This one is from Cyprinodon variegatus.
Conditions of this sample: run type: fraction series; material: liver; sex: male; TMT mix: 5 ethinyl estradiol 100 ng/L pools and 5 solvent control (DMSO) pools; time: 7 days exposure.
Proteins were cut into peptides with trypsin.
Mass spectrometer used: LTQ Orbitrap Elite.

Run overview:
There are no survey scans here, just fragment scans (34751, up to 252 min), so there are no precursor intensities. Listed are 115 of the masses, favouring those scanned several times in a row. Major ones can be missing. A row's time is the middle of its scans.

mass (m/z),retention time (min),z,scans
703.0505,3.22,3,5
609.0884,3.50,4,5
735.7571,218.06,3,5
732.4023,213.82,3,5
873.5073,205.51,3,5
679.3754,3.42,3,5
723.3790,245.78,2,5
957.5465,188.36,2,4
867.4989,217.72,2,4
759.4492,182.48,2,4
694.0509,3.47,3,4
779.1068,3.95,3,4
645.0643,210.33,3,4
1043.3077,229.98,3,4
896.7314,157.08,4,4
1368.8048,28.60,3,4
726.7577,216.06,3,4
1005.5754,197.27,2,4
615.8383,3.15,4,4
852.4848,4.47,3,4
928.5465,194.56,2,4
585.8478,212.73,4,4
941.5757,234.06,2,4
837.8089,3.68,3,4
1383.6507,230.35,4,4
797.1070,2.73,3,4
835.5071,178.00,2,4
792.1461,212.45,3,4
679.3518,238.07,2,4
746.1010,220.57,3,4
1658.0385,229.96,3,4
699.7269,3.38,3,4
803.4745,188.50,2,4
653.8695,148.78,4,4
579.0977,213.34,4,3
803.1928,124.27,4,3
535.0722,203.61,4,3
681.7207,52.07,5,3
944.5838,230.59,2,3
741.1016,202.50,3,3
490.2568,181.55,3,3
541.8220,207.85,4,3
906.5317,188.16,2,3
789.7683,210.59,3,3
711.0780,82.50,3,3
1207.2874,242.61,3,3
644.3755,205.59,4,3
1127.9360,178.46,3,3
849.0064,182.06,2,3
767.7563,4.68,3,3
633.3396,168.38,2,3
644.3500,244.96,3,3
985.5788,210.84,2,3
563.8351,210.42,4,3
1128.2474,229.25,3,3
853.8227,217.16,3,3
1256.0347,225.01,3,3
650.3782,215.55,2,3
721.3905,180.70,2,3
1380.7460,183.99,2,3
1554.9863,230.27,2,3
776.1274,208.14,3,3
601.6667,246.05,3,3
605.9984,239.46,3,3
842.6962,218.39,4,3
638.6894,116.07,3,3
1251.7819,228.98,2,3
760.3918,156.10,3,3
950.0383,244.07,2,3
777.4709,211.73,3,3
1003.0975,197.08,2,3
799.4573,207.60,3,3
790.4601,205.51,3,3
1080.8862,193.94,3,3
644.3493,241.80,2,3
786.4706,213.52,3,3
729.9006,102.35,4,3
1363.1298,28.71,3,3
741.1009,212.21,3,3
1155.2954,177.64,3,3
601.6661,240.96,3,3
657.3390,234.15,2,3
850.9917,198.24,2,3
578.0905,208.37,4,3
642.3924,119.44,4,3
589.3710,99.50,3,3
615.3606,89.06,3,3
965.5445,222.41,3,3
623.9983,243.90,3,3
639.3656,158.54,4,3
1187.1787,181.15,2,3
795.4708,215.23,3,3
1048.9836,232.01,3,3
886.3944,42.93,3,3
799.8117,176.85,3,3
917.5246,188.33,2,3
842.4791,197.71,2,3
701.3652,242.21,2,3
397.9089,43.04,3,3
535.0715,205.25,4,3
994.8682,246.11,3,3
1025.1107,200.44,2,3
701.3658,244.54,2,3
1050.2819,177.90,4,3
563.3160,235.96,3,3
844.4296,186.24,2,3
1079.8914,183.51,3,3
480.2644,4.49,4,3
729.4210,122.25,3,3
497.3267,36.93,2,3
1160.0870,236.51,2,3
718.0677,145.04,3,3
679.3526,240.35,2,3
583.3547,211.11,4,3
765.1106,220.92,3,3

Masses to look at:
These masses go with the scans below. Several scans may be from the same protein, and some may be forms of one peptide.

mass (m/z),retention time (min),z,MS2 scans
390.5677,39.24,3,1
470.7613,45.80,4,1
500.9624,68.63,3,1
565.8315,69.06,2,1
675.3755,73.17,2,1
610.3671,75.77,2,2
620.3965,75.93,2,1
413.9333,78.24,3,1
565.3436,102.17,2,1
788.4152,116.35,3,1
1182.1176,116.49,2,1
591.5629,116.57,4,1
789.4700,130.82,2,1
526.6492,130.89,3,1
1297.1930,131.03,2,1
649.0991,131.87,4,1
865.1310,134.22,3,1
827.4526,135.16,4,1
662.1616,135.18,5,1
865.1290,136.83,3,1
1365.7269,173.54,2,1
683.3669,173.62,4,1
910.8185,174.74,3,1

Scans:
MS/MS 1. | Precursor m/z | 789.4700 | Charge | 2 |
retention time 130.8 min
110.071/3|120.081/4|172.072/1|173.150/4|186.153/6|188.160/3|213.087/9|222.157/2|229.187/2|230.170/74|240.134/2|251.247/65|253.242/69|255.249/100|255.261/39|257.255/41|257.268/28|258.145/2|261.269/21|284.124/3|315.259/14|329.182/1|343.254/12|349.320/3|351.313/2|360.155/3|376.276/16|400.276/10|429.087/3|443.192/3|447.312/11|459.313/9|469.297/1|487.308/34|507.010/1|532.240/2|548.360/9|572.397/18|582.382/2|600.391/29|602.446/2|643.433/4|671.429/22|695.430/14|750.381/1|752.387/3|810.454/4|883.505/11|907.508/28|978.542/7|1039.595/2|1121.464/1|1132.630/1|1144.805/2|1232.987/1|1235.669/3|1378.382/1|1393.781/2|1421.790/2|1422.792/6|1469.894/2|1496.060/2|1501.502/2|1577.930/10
Peaks accounted for:
- y1, 376.276
- y2, 447.312
- y3, 548.360
- y4, 695.430
- y5, 810.454
- y6, 907.508
- y7, 978.542
- b1, 343.254
- b2, 400.276
- b3, 487.308
- b4, 600.391
- b5, 671.429
- b7, 883.505
- b3-18, 469.297
- b4-18, 582.382
- a1, 315.259
- a3, 459.313
- a4, 572.397
- a5, 643.433
- precursor, 1577.930
- internal GSL-18, 240.134
- internal GSL, 258.145
- internal APD, 284.124
- internal GSLA, 329.182
- internal PDF, 360.155
- internal PDFTA, 532.240
- imm F, 120.081
- intact tag, 230.170
Best candidate: [+229.1629]-IGSLAPDFTAK[+229.1629]
Match confidence: 99%
From: Peroxiredoxin-1 (A0A3Q2E4Z2)

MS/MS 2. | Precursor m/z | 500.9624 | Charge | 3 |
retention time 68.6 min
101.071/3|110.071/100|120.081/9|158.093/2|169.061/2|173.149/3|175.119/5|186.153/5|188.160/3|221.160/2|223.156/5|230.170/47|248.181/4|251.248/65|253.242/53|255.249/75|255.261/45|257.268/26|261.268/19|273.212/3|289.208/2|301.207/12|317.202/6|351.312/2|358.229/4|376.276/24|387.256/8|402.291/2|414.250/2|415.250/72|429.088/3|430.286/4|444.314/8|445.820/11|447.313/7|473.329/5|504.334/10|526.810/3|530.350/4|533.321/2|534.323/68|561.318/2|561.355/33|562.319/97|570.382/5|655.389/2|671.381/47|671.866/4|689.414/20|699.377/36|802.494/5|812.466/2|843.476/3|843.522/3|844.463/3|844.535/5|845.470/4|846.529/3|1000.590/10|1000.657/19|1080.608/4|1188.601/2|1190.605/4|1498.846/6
Peaks accounted for:
- y1, 376.276
- y2, 447.313
- y3, 504.334
- y4, 561.355
- y5, 689.414
- y6, 802.494
- b1, 301.207
- b2, 415.250
- b3, 562.319
- b4, 699.377
- b5, 812.466
- y2-17, 430.286
- a1, 273.212
- a2, 387.256
- a3, 534.323
- a4, 671.381
- imm Q, 101.071
- imm H, 110.071
- imm F, 120.081
- intact tag, 230.170
Best candidate: [+229.1629]-ANFHIQGGAK[+229.1629]
Match confidence: 99%
From: a variant or close relative of Glyceraldehyde-3-phosphate dehydrogenase (A0A3Q2G876)

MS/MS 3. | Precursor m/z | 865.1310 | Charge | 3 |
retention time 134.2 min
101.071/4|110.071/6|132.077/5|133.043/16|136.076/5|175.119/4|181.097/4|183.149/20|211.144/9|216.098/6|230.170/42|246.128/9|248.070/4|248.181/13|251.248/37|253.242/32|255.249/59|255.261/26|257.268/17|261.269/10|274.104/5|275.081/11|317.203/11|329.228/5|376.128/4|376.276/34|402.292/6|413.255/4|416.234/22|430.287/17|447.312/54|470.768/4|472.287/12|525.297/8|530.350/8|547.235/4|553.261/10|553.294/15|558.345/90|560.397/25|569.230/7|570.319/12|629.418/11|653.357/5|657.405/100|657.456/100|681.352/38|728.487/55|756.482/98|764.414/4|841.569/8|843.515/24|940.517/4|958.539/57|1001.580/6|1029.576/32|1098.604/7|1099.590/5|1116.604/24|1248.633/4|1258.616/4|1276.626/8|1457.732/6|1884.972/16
Peaks accounted for:
- y1, 376.276
- y2, 447.312
- y3, 560.397
- y4, 657.456
- y4(2+), 329.228
- y5, 728.487
- y6, 841.569
- b1, 317.203
- b2, 430.287
- b3, 558.345
- b5, 756.482
- b6, 843.515
- b7, 958.539
- b8, 1029.576
- b9, 1116.604
- b9-18, 1098.604
- b9-17, 1099.590
- a2, 402.292
- a3, 530.350
- a8, 1001.580
- internal PL-28, 183.149
- internal PL, 211.144
- internal TN, 216.098
- internal SC[+57.0215], 248.070
- internal SN[+0.9840]A, 274.104
- internal NC[+57.0215], 275.081
- internal TNC[+57.0215], 376.128
- imm Q, 101.071
- imm C(cam), 133.043
- intact tag, 230.170
Best candidate: [+229.1629]-SLQVVSN[+0.9840]ASC[+57.0215]TTNC[+57.0215]LAPLAK[+229.1629]
Match confidence: 99%
From: Glyceraldehyde-3-phosphate dehydrogenase (A0A3Q2G876)

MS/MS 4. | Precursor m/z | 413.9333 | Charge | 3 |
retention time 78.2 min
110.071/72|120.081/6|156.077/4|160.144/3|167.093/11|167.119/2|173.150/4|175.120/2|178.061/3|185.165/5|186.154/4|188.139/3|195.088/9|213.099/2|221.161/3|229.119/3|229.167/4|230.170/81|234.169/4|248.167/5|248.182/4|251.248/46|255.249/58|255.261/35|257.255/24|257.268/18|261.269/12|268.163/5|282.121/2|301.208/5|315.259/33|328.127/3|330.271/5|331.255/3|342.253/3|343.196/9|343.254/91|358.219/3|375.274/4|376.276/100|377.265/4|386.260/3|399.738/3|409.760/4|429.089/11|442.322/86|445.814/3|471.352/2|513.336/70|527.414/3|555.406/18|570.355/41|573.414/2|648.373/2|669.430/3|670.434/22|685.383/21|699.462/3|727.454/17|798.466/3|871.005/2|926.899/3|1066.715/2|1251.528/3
Peaks accounted for:
- y1, 376.276
- y2, 513.336
- y3, 570.355
- y4, 685.383
- y4(2+), 343.196
- y5, 798.466
- y5(2+), 399.738
- b1, 343.254
- b2, 442.322
- b3, 555.406
- b4, 670.434
- b5, 727.454
- a1, 315.259
- a3, 527.414
- a5, 699.462
- internal GH-28, 167.093
- internal GH, 195.088
- internal ID, 229.119
- imm H, 110.071
- intact tag, 230.170
Best candidate: [+229.1629]-LVIDGHK[+229.1629]
Match confidence: 99%
From: Glyceraldehyde-3-phosphate dehydrogenase (A0A3Q2G876)

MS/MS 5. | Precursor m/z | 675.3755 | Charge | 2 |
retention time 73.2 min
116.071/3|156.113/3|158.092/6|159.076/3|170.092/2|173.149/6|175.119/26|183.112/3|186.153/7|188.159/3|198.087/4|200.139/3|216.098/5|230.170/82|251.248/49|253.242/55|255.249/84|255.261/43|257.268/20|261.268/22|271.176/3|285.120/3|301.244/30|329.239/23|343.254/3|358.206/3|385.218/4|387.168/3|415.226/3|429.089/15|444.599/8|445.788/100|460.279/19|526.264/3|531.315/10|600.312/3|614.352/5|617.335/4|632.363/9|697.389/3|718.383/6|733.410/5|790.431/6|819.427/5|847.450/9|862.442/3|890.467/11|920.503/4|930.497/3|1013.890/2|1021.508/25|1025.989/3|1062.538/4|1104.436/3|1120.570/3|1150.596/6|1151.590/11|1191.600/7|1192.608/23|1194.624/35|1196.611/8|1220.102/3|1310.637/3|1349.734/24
Peaks accounted for:
- y1, 175.119
- y6, 617.335
- y7, 718.383
- y8, 819.427
- y9, 890.467
- y10, 1021.508
- b1, 329.239
- b2, 460.279
- b3, 531.315
- b4, 632.363
- b5, 733.410
- b6, 790.431
- b7, 847.450
- b9, 1062.538
- y1-17, 158.092
- y2-17, 271.176
- y3-17, 385.218
- y6-17, 600.312
- b4-18, 614.352
- b8-18, 930.497
- a1, 301.244
- precursor, 1349.734
- internal TGG-18, 198.087
- internal TGG, 216.098
- intact tag, 230.170
Best candidate: [+229.1629]-VMATTGGTNLR
Match confidence: 99%
From: RNA helicase (A0A3Q2E158)

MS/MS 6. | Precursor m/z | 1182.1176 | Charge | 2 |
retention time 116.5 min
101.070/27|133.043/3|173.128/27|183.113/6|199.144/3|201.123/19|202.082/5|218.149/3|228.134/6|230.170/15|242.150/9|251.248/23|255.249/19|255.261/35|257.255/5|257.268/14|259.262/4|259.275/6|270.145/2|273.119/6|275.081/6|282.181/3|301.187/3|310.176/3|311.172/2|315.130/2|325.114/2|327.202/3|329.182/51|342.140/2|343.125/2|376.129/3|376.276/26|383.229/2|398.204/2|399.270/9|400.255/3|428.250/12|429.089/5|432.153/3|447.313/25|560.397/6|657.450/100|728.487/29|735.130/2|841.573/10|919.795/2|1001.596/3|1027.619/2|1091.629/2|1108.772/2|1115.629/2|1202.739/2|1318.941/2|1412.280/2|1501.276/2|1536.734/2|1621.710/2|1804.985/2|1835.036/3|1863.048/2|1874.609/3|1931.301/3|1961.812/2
Compared with scan 3, this peptide measures about 230.15 Da lighter. The peaks in common include that scan's y1, y2, y3, y4, y5 and y6.
Peaks accounted for:
- y1, 376.276
- y2, 447.313
- y3, 560.397
- y4, 657.450
- y5, 728.487
- y6, 841.573
- y7, 1001.596
- b2, 201.123
- b3, 329.182
- b4, 428.250
- b2-18, 183.113
- b3-18, 311.172
- a2, 173.128
- a3, 301.187
- a4, 400.255
- internal VV, 199.144
- internal SN, 202.082
- internal QV, 228.134
- internal LQ, 242.150
- internal SNA, 273.119
- internal NC[+57.0215], 275.081
- internal LAP, 282.181
- internal QVV, 327.202
- internal TNC[+57.0215], 376.129
- imm Q, 101.070
- imm C(cam), 133.043
- intact tag, 230.170
Best candidate: SLQVVSNASC[+57.0215]TTNC[+57.0215]LAPLAK[+229.1629]
Match confidence: 99%
From: Glyceraldehyde-3-phosphate dehydrogenase (A0A3Q2G876)

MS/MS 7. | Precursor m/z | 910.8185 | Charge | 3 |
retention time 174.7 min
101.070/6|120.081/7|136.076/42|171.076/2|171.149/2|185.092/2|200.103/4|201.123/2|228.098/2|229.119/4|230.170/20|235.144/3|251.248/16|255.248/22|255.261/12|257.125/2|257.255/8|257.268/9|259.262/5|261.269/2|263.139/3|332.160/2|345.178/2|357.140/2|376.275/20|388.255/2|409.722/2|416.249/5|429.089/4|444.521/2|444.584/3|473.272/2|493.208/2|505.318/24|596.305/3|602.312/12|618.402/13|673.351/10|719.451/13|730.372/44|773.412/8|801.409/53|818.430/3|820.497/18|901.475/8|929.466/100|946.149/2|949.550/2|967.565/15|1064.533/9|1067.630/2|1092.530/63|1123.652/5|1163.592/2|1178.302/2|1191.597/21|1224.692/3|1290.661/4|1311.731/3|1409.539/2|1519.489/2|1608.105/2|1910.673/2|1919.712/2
Peaks accounted for:
- y1, 376.275
- y2, 505.318
- y3, 618.402
- y4, 719.451
- y5, 820.497
- y6, 967.565
- y8, 1123.652
- y9, 1224.692
- y10, 1311.731
- b1, 416.249
- b2, 473.272
- b3, 602.312
- b4, 673.351
- b5, 730.372
- b6, 801.409
- b7, 929.466
- b8, 1092.530
- b9, 1191.597
- b10, 1290.661
- y6-18, 949.550
- a1, 388.255
- a6, 773.412
- a7, 901.475
- a8, 1064.533
- internal AQ, 200.103
- internal VE-28, 201.123
- internal VE, 229.119
- internal YV-28, 235.144
- internal GAQ, 257.125
- internal YV, 263.139
- internal STGV, 345.178
- imm Q, 101.070
- imm F, 120.081
- imm Y, 136.076
- intact tag, 230.170
Best candidate: [+229.1629]-WGEAGAQYVVESTGVFTTIEK[+229.1629]
Match confidence: 99%
From: Glyceraldehyde-3-phosphate dehydrogenase (A0A3Q2G876)

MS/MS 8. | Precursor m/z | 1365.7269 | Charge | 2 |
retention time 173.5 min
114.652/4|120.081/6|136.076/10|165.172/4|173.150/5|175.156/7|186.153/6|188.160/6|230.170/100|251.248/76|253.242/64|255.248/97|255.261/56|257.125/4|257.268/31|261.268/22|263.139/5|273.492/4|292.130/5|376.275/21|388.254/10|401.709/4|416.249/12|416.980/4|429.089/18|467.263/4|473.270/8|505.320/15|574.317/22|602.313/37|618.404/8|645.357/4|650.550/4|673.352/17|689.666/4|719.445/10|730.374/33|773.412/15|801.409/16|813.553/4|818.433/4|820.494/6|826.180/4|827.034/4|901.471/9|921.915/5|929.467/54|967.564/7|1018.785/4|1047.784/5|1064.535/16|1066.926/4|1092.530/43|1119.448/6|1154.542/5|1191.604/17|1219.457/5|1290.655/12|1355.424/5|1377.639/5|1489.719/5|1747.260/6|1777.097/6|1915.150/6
Same neutral mass as scan 7, in a different charge state. The peaks in common include that scan's b9, b10, y1, y2, y3, y4, y5 and y6.
Peaks accounted for:
- y1, 376.275
- y2, 505.320
- y3, 618.404
- y4, 719.445
- y5, 820.494
- y6, 967.564
- b1, 416.249
- b2, 473.270
- b3, 602.313
- b4, 673.352
- b5, 730.374
- b6, 801.409
- b7, 929.467
- b8, 1092.530
- b9, 1191.604
- b10, 1290.655
- b12-17, 1489.719
- a1, 388.254
- a3, 574.317
- a4, 645.357
- a6, 773.412
- a7, 901.471
- a8, 1064.535
- internal GAQ, 257.125
- imm F, 120.081
- imm Y, 136.076
- intact tag, 230.170
Best candidate: [+229.1629]-WGEAGAQYVVESTGVFTTIEK[+229.1629]
Match confidence: 99%
From: Glyceraldehyde-3-phosphate dehydrogenase (A0A3Q2G876)

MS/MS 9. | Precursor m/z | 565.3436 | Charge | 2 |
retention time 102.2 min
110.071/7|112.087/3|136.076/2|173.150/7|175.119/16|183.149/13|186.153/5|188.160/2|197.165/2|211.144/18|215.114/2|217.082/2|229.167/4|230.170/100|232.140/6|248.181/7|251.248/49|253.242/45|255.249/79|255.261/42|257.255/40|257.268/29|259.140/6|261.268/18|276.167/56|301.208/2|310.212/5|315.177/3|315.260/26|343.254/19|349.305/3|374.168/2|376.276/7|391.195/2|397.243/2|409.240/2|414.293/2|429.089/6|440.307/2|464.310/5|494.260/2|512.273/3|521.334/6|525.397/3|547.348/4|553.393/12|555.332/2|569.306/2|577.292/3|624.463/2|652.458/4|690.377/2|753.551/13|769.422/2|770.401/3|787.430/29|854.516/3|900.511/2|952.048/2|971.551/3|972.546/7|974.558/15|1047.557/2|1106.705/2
Peaks accounted for:
- y1, 175.119
- y2, 276.167
- y3, 391.195
- y5, 577.292
- y6, 690.377
- y7, 787.430
- b1, 343.254
- b2, 440.307
- b3, 553.393
- b4, 652.458
- b6, 854.516
- y2-17, 259.140
- y3-17, 374.168
- y7-18, 769.422
- y7-17, 770.401
- a1, 315.260
- a3, 525.397
- a4, 624.463
- internal PLV, 310.212
- internal PLVS, 397.243
- internal PLVSD, 512.273
- imm R-17, 112.087
- intact tag, 230.170
Best candidate: [+229.1629]-IPLVSDTR
Match confidence: 99%
From: Peroxiredoxin-1 (A0A3Q2E4Z2)

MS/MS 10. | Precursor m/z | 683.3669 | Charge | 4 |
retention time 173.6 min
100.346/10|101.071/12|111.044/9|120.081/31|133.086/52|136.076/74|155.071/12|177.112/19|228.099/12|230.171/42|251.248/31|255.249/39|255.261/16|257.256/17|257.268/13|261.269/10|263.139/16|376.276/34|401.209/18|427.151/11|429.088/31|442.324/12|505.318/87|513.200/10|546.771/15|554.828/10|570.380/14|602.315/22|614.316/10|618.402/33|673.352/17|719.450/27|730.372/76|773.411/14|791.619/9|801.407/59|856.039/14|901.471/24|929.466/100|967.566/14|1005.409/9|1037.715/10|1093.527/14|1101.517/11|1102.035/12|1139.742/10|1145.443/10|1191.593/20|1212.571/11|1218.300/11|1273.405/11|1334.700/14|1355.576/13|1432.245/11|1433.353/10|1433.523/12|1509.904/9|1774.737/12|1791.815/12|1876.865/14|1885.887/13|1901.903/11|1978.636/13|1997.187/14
The same neutral mass as scan 8, in a different charge state and at about the same time. Shared peaks include scan 8's b6, b7, b9, y1, y2, y3, y4 and y6.
Peaks accounted for:
- y1, 376.276
- y2, 505.318
- y3, 618.402
- y4, 719.450
- y6, 967.566
- b3, 602.315
- b4, 673.352
- b5, 730.372
- b6, 801.407
- b7, 929.466
- b9, 1191.593
- a6, 773.411
- a7, 901.471
- internal YV, 263.139
- imm Q, 101.071
- imm F, 120.081
- imm Y, 136.076
- intact tag, 230.171
Best candidate: [+229.1629]-WGEAGAQYVVESTGVFTTIEK[+229.1629]
Match confidence: 99%
From: Glyceraldehyde-3-phosphate dehydrogenase (A0A3Q2G876)

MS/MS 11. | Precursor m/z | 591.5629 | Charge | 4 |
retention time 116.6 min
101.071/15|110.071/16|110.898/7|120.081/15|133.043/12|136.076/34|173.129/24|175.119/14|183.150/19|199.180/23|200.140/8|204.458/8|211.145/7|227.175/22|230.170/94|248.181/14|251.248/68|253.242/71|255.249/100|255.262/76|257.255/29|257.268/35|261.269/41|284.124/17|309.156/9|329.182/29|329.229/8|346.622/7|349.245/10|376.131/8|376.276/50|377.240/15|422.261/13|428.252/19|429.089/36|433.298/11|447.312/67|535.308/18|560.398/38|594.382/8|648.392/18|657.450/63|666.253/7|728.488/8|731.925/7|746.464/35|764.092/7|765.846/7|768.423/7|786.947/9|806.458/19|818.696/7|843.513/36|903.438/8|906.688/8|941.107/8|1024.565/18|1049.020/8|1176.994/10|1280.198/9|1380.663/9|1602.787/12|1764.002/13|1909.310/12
Same neutral mass as scan 6, in a different charge state and at about the same time. The peaks in common include scan 6's b3, b4, y1, y2, y3, y4 and y5.
Peaks accounted for:
- y1, 376.276
- y2, 447.312
- y3, 560.398
- y4, 657.450
- y4(2+), 329.229
- y5, 728.488
- b3, 329.182
- b4, 428.252
- a2, 173.129
- internal TNC[+57.0215], 376.131
- imm Q, 101.071
- imm C(cam), 133.043
- intact tag, 230.170
Best candidate: SLQVVSNASC[+57.0215]TTNC[+57.0215]LAPLAK[+229.1629]
Match confidence: 90%
From: Glyceraldehyde-3-phosphate dehydrogenase (A0A3Q2G876)

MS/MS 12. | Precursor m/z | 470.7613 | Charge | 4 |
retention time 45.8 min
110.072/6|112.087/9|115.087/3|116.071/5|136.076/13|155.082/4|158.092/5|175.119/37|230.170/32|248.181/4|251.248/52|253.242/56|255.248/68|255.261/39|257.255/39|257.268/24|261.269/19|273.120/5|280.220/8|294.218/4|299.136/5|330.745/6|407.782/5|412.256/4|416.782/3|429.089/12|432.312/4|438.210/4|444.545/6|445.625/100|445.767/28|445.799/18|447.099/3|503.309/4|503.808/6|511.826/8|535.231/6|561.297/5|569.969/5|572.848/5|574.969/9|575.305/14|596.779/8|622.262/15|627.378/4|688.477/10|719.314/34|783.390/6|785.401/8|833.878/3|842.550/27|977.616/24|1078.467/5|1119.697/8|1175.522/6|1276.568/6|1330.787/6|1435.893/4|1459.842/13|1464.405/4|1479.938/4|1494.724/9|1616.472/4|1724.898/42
Peaks accounted for:
- y1, 175.119
- y4, 535.231
- y5, 622.262
- y6, 719.314
- y7(2+), 438.210
- y10(2+), 596.779
- b1(2+), 294.218
- b2, 688.477
- b4, 842.550
- b5(2+), 503.309
- b9, 1459.842
- y1-17, 158.092
- y2-17, 273.120
- y9-17, 1078.467
- y10-17, 1175.522
- y11-17, 1276.568
- b6-17(2+), 572.848
- internal PSN, 299.136
- imm R-17, 112.087
- imm Y, 136.076
- intact tag, 230.170
Best candidate: [+229.1629]-K[+229.1629]TPGYRPSNMDR
Match confidence: 99%
From: Family with sequence similarity 162 member A (A0A3Q2DUI5)

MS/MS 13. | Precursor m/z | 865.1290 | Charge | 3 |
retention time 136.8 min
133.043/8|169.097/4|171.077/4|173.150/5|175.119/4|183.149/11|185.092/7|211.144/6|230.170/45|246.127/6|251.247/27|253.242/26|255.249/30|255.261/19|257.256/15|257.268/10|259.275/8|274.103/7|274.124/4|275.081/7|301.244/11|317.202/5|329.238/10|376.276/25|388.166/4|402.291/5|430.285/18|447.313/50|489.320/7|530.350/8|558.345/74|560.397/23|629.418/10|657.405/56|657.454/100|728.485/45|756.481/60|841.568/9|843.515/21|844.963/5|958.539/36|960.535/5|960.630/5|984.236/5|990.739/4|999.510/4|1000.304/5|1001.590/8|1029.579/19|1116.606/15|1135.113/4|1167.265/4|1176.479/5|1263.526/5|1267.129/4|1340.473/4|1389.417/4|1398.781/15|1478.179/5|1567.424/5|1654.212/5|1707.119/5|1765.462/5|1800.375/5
Same precursor as scan 3, but 3 min later. Recurring here: scan 3's b8, b9, y1, y2, y3, y4, y5 and y6.
Peaks accounted for:
- y1, 376.276
- y2, 447.313
- y3, 560.397
- y4, 657.454
- y5, 728.485
- y6, 841.568
- b1, 317.202
- b2, 430.285
- b3, 558.345
- b5, 756.481
- b6, 843.515
- b7, 958.539
- b8, 1029.579
- b9, 1116.606
- a2, 402.291
- a3, 530.350
- internal AP, 169.097
- internal PL-28, 183.149
- internal PL, 211.144
- internal C[+57.0215]L-28, 246.127
- internal SN[+0.9840]A, 274.103
- internal C[+57.0215]L, 274.124
- internal NC[+57.0215], 275.081
- internal NC[+57.0215]L, 388.166
- imm C(cam), 133.043
- intact tag, 230.170
Best candidate: [+229.1629]-SLQVVSN[+0.9840]ASC[+57.0215]TTNC[+57.0215]LAPLAK[+229.1629]
Match confidence: 99%
From: Glyceraldehyde-3-phosphate dehydrogenase (A0A3Q2G876)

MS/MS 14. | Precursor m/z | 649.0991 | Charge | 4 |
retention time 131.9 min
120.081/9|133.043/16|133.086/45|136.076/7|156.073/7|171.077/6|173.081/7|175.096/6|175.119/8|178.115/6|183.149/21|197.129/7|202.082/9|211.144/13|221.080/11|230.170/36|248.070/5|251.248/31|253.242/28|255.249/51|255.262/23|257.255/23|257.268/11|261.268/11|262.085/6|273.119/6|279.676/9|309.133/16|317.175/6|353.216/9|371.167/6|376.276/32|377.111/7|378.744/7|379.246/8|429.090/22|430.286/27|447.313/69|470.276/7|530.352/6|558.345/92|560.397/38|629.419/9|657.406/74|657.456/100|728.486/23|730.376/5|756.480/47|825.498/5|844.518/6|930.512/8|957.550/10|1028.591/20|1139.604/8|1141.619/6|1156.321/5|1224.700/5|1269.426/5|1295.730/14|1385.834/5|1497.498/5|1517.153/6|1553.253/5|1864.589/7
Same neutral mass as scan 13, in a different charge state, but 5 min earlier. A modification may sit on another residue here, which would move the fragments between the two sites. Shared peaks include scan 13's b2, b3, b5, y1, y2, y3 and y5.
Peaks accounted for:
- y1, 376.276
- y2, 447.313
- y3, 560.397
- y5, 728.486
- b2, 430.286
- b3, 558.345
- b5, 756.480
- b7, 957.550
- b8, 1028.591
- b6-18, 825.498
- a3, 530.352
- internal PL-28, 183.149
- internal SN, 202.082
- internal PL, 211.144
- internal SC[+57.0215], 248.070
- internal C[+57.0215]T, 262.085
- internal SNA, 273.119
- internal APLA, 353.216
- internal TN[+0.9840]C[+57.0215], 377.111
- imm C(cam), 133.043
- intact tag, 230.170
Best candidate: [+229.1629]-SLQVVSNASC[+57.0215]TTN[+0.9840]C[+57.0215]LAPLAK[+229.1629]
Match confidence: 90%
From: Glyceraldehyde-3-phosphate dehydrogenase (A0A3Q2G876)

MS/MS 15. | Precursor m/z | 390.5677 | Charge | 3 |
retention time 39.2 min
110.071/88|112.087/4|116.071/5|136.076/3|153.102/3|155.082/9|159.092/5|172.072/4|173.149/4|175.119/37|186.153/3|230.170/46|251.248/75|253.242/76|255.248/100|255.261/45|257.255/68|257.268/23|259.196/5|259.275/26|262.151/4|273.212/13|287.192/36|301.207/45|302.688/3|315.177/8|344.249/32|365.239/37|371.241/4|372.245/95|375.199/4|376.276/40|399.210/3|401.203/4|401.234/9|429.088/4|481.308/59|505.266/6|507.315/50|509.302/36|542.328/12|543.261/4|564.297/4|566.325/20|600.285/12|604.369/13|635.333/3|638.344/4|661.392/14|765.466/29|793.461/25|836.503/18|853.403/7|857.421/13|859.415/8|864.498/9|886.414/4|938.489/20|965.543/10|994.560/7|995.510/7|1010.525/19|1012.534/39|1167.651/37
Peaks accounted for:
- y1, 376.276
- y2, 507.315
- y3, 604.369
- y3(2+), 302.688
- y4, 661.392
- b1, 301.207
- b2, 372.245
- b3, 509.302
- b4, 566.325
- a1, 273.212
- a2, 344.249
- a3, 481.308
- imm H, 110.071
- intact tag, 230.170
Best candidate: [+229.1629]-AAHGPMK[+229.1629]
Match confidence: 99%
From: a variant or close relative of Glyceraldehyde-3-phosphate dehydrogenase (A0A3Q2G876)

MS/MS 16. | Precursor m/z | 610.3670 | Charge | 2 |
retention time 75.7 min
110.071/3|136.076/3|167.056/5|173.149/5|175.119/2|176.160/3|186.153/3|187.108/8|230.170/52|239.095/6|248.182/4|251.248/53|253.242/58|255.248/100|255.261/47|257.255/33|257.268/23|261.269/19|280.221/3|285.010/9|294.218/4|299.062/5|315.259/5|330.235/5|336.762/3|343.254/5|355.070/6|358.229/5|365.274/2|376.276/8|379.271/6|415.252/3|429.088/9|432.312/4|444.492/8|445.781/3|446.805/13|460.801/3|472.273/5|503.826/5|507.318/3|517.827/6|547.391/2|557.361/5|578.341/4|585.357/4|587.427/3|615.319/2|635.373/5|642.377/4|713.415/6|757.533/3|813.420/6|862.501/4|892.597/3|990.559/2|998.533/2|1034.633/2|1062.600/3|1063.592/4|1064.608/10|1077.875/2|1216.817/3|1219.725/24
Peaks accounted for:
- y1, 376.276
- y2, 507.318
- y4, 635.373
- y7, 862.501
- b1, 358.229
- b2, 415.252
- b3, 472.273
- b4, 585.357
- b5, 642.377
- b6, 713.415
- a1, 330.235
- a4, 557.361
- precursor, 1219.725
- intact tag, 230.170
Best candidate: [+229.1629]-QGGLGAMK[+229.1629]
Match confidence: 90%
From: Peroxiredoxin-1 (A0A3Q2E4Z2)

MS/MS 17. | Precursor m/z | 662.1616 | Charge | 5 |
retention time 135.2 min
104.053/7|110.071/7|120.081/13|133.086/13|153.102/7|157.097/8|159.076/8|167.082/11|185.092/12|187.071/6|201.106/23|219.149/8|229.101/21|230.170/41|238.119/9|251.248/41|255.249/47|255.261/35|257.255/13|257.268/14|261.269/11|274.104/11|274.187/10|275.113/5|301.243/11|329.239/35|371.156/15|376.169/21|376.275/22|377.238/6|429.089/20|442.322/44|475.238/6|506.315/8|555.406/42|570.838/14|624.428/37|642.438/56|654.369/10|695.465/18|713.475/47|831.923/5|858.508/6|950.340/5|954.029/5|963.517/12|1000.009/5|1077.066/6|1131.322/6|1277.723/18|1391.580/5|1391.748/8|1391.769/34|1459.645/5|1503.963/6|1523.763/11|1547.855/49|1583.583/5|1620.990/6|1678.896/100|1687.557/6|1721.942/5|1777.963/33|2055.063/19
Peaks accounted for:
- y1, 376.275
- y3, 654.369
- y4(2+), 506.315
- y5(2+), 570.838
- y6, 1277.723
- y7, 1391.769
- y9, 1547.855
- y10, 1678.896
- y11, 1777.963
- y14(2+), 1077.066
- b1, 329.239
- b2, 442.322
- b3, 555.406
- b4, 642.438
- b5, 713.475
- b4-18, 624.428
- b5-18, 695.465
- a1, 301.243
- internal GV, 157.097
- internal SA, 159.076
- internal PS-18, 167.082
- internal PS, 185.092
- internal AD, 187.071
- internal PM-28, 201.106
- internal PM, 229.101
- internal SAD, 274.104
- internal PSAD, 371.156
- internal PMF, 376.169
- internal PMFV, 475.238
- imm M, 104.053
- imm H, 110.071
- imm F, 120.081
- intact tag, 230.170
Best candidate: [+229.1629]-VIISAPSADAPMFVMGVNHEK[+229.1629]YDK[+229.1629]
Match confidence: 99%
From: Glyceraldehyde-3-phosphate dehydrogenase (A0A3Q2G876)

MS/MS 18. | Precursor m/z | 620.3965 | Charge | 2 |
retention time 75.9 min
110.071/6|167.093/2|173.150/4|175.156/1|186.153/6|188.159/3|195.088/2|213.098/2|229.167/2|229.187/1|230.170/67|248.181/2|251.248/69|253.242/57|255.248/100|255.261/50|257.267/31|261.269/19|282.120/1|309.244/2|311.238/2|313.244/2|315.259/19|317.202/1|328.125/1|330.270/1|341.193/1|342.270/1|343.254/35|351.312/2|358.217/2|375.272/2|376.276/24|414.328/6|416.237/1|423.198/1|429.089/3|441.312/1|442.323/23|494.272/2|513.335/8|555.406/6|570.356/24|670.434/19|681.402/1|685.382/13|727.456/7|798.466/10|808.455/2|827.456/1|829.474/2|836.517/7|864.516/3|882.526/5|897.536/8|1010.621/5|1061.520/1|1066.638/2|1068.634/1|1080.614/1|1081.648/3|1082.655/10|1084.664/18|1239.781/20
The same neutral mass as scan 4, in a different charge state, but 2 min earlier. Recurring here: scan 4's b3, b4, b5, y1, y2, y3, y4 and y5.
Peaks accounted for:
- y1, 376.276
- y2, 513.335
- y3, 570.356
- y4, 685.382
- y5, 798.466
- y6, 897.536
- b1, 343.254
- b2, 442.323
- b3, 555.406
- b4, 670.434
- b5, 727.456
- b6, 864.516
- a1, 315.259
- a2, 414.328
- a6, 836.517
- precursor, 1239.781
- internal IDGH, 423.198
- imm H, 110.071
- intact tag, 230.170
Best candidate: [+229.1629]-LVIDGHK[+229.1629]
Match confidence: 99%
From: Glyceraldehyde-3-phosphate dehydrogenase (A0A3Q2G876)

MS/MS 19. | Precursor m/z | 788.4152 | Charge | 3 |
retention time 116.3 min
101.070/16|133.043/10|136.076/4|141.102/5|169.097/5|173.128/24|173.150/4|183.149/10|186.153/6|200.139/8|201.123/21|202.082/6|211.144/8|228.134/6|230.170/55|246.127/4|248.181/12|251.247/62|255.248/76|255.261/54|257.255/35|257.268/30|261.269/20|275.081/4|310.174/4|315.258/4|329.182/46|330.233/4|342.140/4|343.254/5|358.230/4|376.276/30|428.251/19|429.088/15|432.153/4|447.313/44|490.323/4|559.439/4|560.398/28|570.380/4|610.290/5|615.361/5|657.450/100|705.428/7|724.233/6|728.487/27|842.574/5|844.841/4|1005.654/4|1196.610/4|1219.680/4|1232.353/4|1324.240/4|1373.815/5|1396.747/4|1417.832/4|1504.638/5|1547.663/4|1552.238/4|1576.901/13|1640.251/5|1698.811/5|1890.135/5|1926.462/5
Same neutral mass as scan 11, in a different charge state and at about the same time. Recurring here: scan 11's b3, b4, y1, y2, y3, y4 and y5.
Peaks accounted for:
- y1, 376.276
- y2, 447.313
- y3, 560.398
- y4, 657.450
- y5, 728.487
- b2, 201.123
- b3, 329.182
- b4, 428.251
- a2, 173.128
- imm Q, 101.070
- imm C(cam), 133.043
- intact tag, 230.170
Best candidate: SLQVVSNASC[+57.0215]TTNC[+57.0215]LAPLAK[+229.1629]
Match confidence: 90%
From: Glyceraldehyde-3-phosphate dehydrogenase (A0A3Q2G876)

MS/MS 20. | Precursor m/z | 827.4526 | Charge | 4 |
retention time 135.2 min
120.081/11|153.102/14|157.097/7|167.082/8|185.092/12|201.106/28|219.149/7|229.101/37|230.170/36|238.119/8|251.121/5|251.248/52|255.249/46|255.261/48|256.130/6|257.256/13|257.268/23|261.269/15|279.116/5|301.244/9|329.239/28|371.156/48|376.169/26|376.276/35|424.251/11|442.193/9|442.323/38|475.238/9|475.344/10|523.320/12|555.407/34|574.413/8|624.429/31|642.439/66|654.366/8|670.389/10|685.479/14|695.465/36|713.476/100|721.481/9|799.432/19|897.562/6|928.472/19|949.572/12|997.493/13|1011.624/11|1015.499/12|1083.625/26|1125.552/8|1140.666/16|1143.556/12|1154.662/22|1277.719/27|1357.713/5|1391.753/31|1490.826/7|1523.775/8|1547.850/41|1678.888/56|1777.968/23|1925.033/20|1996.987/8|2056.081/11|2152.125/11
Same neutral mass as scan 17, in a different charge state and at about the same time. Shared peaks include that scan's b4, b5, y1, y3, y6, y9, y10 and y11.
Peaks accounted for:
- y1, 376.276
- y3, 654.366
- y4, 1011.624
- y5, 1140.666
- y6, 1277.719
- y8, 1490.826
- y9, 1547.850
- y10, 1678.888
- y11, 1777.968
- y12, 1925.033
- y13, 2056.081
- b1, 329.239
- b2, 442.323
- b3, 555.407
- b4, 642.439
- b5, 713.476
- b7, 897.562
- b9, 1083.625
- b10, 1154.662
- b4-18, 624.429
- b5-18, 695.465
- a1, 301.244
- a5, 685.479
- internal GV, 157.097
- internal PS-18, 167.082
- internal PS, 185.092
- internal PM-28, 201.106
- internal PM, 229.101
- internal SAP-18, 238.119
- internal MF-28, 251.121
- internal SAP, 256.130
- internal MF, 279.116
- internal PSAD, 371.156
- internal PMF, 376.169
- internal PSADA, 442.193
- internal PMFV, 475.238
- imm F, 120.081
- intact tag, 230.170
Best candidate: [+229.1629]-VIISAPSADAPMFVMGVNHEK[+229.1629]YDK[+229.1629]
Match confidence: 99%
From: Glyceraldehyde-3-phosphate dehydrogenase (A0A3Q2G876)

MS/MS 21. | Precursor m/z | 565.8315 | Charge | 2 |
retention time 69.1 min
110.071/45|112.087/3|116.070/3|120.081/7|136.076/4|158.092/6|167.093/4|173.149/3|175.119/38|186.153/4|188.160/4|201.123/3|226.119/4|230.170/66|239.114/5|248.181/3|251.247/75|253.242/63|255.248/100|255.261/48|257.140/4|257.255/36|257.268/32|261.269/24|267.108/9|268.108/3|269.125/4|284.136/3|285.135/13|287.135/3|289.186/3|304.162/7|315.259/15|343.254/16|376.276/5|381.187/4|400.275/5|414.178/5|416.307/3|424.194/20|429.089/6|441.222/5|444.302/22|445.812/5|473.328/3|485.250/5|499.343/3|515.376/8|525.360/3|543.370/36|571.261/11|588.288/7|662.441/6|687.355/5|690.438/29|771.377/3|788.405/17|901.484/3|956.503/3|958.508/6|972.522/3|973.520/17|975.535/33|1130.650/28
Peaks accounted for:
- y1, 175.119
- y2, 304.162
- y3, 441.222
- y4, 588.288
- y5, 687.355
- y6, 788.405
- b1, 343.254
- b2, 444.302
- b3, 543.370
- b4, 690.438
- y1-17, 158.092
- y2-17, 287.135
- y3-17, 424.194
- y4-17, 571.261
- y6-17, 771.377
- b3-18, 525.360
- a1, 315.259
- a2, 416.307
- a3, 515.376
- a4, 662.441
- precursor, 1130.650
- internal FHE, 414.178
- internal TVFH, 485.250
- imm H, 110.071
- imm R-17, 112.087
- imm F, 120.081
- intact tag, 230.170
Best candidate: [+229.1629]-ITVFHER
Match confidence: 99%
From: Glyceraldehyde-3-phosphate dehydrogenase (A0A3Q2G876)

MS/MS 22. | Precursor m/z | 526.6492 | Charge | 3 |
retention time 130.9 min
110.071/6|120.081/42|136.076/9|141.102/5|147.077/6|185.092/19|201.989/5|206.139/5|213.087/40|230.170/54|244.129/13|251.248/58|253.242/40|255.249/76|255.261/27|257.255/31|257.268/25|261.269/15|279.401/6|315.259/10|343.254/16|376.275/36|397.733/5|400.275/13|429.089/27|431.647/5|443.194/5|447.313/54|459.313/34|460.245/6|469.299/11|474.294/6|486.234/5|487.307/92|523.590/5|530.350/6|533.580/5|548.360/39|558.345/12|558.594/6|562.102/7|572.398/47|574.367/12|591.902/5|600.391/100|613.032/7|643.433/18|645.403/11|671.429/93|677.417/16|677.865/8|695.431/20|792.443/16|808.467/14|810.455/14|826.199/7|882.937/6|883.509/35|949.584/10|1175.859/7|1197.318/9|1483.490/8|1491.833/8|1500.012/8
The same neutral mass as scan 1, in a different charge state and at about the same time. Shared peaks include that scan's b4, b5, b7, y1, y2, y3, y4 and y5.
Peaks accounted for:
- y1, 376.275
- y2, 447.313
- y3, 548.360
- y4, 695.431
- y5, 810.455
- b1, 343.254
- b2, 400.275
- b3, 487.307
- b4, 600.391
- b5, 671.429
- b7, 883.509
- y3-18, 530.350
- y4-18, 677.417
- y5-18, 792.443
- b3-18, 469.299
- a1, 315.259
- a3, 459.313
- a4, 572.398
- a5, 643.433
- internal PD-28, 185.092
- internal PD, 213.087
- imm F, 120.081
- intact tag, 230.170
Best candidate: [+229.1629]-IGSLAPDFTAK[+229.1629]
Match confidence: 99%
From: Peroxiredoxin-1 (A0A3Q2E4Z2)

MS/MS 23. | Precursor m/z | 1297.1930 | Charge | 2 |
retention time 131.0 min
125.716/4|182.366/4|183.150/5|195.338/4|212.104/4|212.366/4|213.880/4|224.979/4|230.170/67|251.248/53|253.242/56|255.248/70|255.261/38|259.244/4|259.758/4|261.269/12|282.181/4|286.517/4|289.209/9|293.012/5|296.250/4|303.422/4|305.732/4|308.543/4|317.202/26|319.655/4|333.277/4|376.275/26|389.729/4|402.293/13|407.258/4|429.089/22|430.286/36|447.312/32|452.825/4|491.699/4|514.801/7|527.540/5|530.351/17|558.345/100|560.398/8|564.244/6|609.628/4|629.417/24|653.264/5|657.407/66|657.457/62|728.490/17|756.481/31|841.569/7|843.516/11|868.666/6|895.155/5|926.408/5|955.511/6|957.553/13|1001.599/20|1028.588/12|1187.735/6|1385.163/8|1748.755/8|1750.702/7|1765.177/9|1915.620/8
Same neutral mass as scan 3, in a different charge state, but 3 min earlier. A modification may sit on another residue here, which would move the fragments between the two sites. The peaks in common include scan 3's b5, b6, y1, y2, y3, y4, y5 and y6.
Peaks accounted for:
- y1, 376.275
- y2, 447.312
- y3, 560.398
- y4, 657.457
- y5, 728.490
- y6, 841.569
- y7, 1001.599
- b1, 317.202
- b2, 430.286
- b3, 558.345
- b4, 657.407
- b5, 756.481
- b6, 843.516
- b7, 957.553
- b8, 1028.588
- a1, 289.209
- a2, 402.293
- a3, 530.351
- a4, 629.417
- internal LAP, 282.181
- intact tag, 230.170
Best candidate: [+229.1629]-SLQVVSNASC[+57.0215]TTN[+0.9840]C[+57.0215]LAPLAK[+229.1629]
Match confidence: 90%
From: Glyceraldehyde-3-phosphate dehydrogenase (A0A3Q2G876)

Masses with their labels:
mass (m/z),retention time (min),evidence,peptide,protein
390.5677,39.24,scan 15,[+229.1629]-AAHGPMK[+229.1629],a variant or close relative of Glyceraldehyde-3-phosphate dehydrogenase (A0A3Q2G876)
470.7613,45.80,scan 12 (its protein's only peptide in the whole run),[+229.1629]-K[+229.1629]TPGYRPSNMDR,Family with sequence similarity 162 member A (A0A3Q2DUI5) (rests on one peptide)
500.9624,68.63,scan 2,[+229.1629]-ANFHIQGGAK[+229.1629],a variant or close relative of Glyceraldehyde-3-phosphate dehydrogenase (A0A3Q2G876)
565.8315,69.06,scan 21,[+229.1629]-ITVFHER,Glyceraldehyde-3-phosphate dehydrogenase (A0A3Q2G876)
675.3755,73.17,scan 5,[+229.1629]-VMATTGGTNLR,RNA helicase (A0A3Q2E158)
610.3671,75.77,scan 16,[+229.1629]-QGGLGAMK[+229.1629],Peroxiredoxin-1 (A0A3Q2E4Z2)
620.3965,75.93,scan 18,[+229.1629]-LVIDGHK[+229.1629],Glyceraldehyde-3-phosphate dehydrogenase (A0A3Q2G876)
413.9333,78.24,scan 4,[+229.1629]-LVIDGHK[+229.1629],Glyceraldehyde-3-phosphate dehydrogenase (A0A3Q2G876)
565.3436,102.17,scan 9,[+229.1629]-IPLVSDTR,Peroxiredoxin-1 (A0A3Q2E4Z2)
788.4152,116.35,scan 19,SLQVVSNASC[+57.0215]TTNC[+57.0215]LAPLAK[+229.1629],Glyceraldehyde-3-phosphate dehydrogenase (A0A3Q2G876)
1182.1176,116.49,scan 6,SLQVVSNASC[+57.0215]TTNC[+57.0215]LAPLAK[+229.1629],Glyceraldehyde-3-phosphate dehydrogenase (A0A3Q2G876)
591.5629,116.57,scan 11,SLQVVSNASC[+57.0215]TTNC[+57.0215]LAPLAK[+229.1629],Glyceraldehyde-3-phosphate dehydrogenase (A0A3Q2G876)
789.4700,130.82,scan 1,[+229.1629]-IGSLAPDFTAK[+229.1629],Peroxiredoxin-1 (A0A3Q2E4Z2)
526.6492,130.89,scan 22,[+229.1629]-IGSLAPDFTAK[+229.1629],Peroxiredoxin-1 (A0A3Q2E4Z2)
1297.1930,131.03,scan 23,[+229.1629]-SLQVVSNASC[+57.0215]TTN[+0.9840]C[+57.0215]LAPLAK[+229.1629],Glyceraldehyde-3-phosphate dehydrogenase (A0A3Q2G876)
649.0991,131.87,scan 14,[+229.1629]-SLQVVSNASC[+57.0215]TTN[+0.9840]C[+57.0215]LAPLAK[+229.1629],Glyceraldehyde-3-phosphate dehydrogenase (A0A3Q2G876)
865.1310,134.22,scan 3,[+229.1629]-SLQVVSN[+0.9840]ASC[+57.0215]TTNC[+57.0215]LAPLAK[+229.1629],Glyceraldehyde-3-phosphate dehydrogenase (A0A3Q2G876)
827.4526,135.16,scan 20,[+229.1629]-VIISAPSADAPMFVMGVNHEK[+229.1629]YDK[+229.1629],Glyceraldehyde-3-phosphate dehydrogenase (A0A3Q2G876)
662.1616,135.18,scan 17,[+229.1629]-VIISAPSADAPMFVMGVNHEK[+229.1629]YDK[+229.1629],Glyceraldehyde-3-phosphate dehydrogenase (A0A3Q2G876)
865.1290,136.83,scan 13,[+229.1629]-SLQVVSN[+0.9840]ASC[+57.0215]TTNC[+57.0215]LAPLAK[+229.1629],Glyceraldehyde-3-phosphate dehydrogenase (A0A3Q2G876)
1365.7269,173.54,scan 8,[+229.1629]-WGEAGAQYVVESTGVFTTIEK[+229.1629],Glyceraldehyde-3-phosphate dehydrogenase (A0A3Q2G876)
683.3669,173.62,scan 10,[+229.1629]-WGEAGAQYVVESTGVFTTIEK[+229.1629],Glyceraldehyde-3-phosphate dehydrogenase (A0A3Q2G876)
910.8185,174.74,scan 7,[+229.1629]-WGEAGAQYVVESTGVFTTIEK[+229.1629],Glyceraldehyde-3-phosphate dehydrogenase (A0A3Q2G876)

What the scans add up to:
- Scans 1, 9, 16 and 22: 3 peptides of Peroxiredoxin-1 (A0A3Q2E4Z2). These scans cover residues 8-18 and 94-109 of its 198 residues.
- Scans 2, 3, 4, 6, 7, 8, 10, 11, 13, 14, 15, 17, 18, 19, 20, 21 and 23: 7 peptides of Glyceraldehyde-3-phosphate dehydrogenase (A0A3Q2G876) or of its close relatives.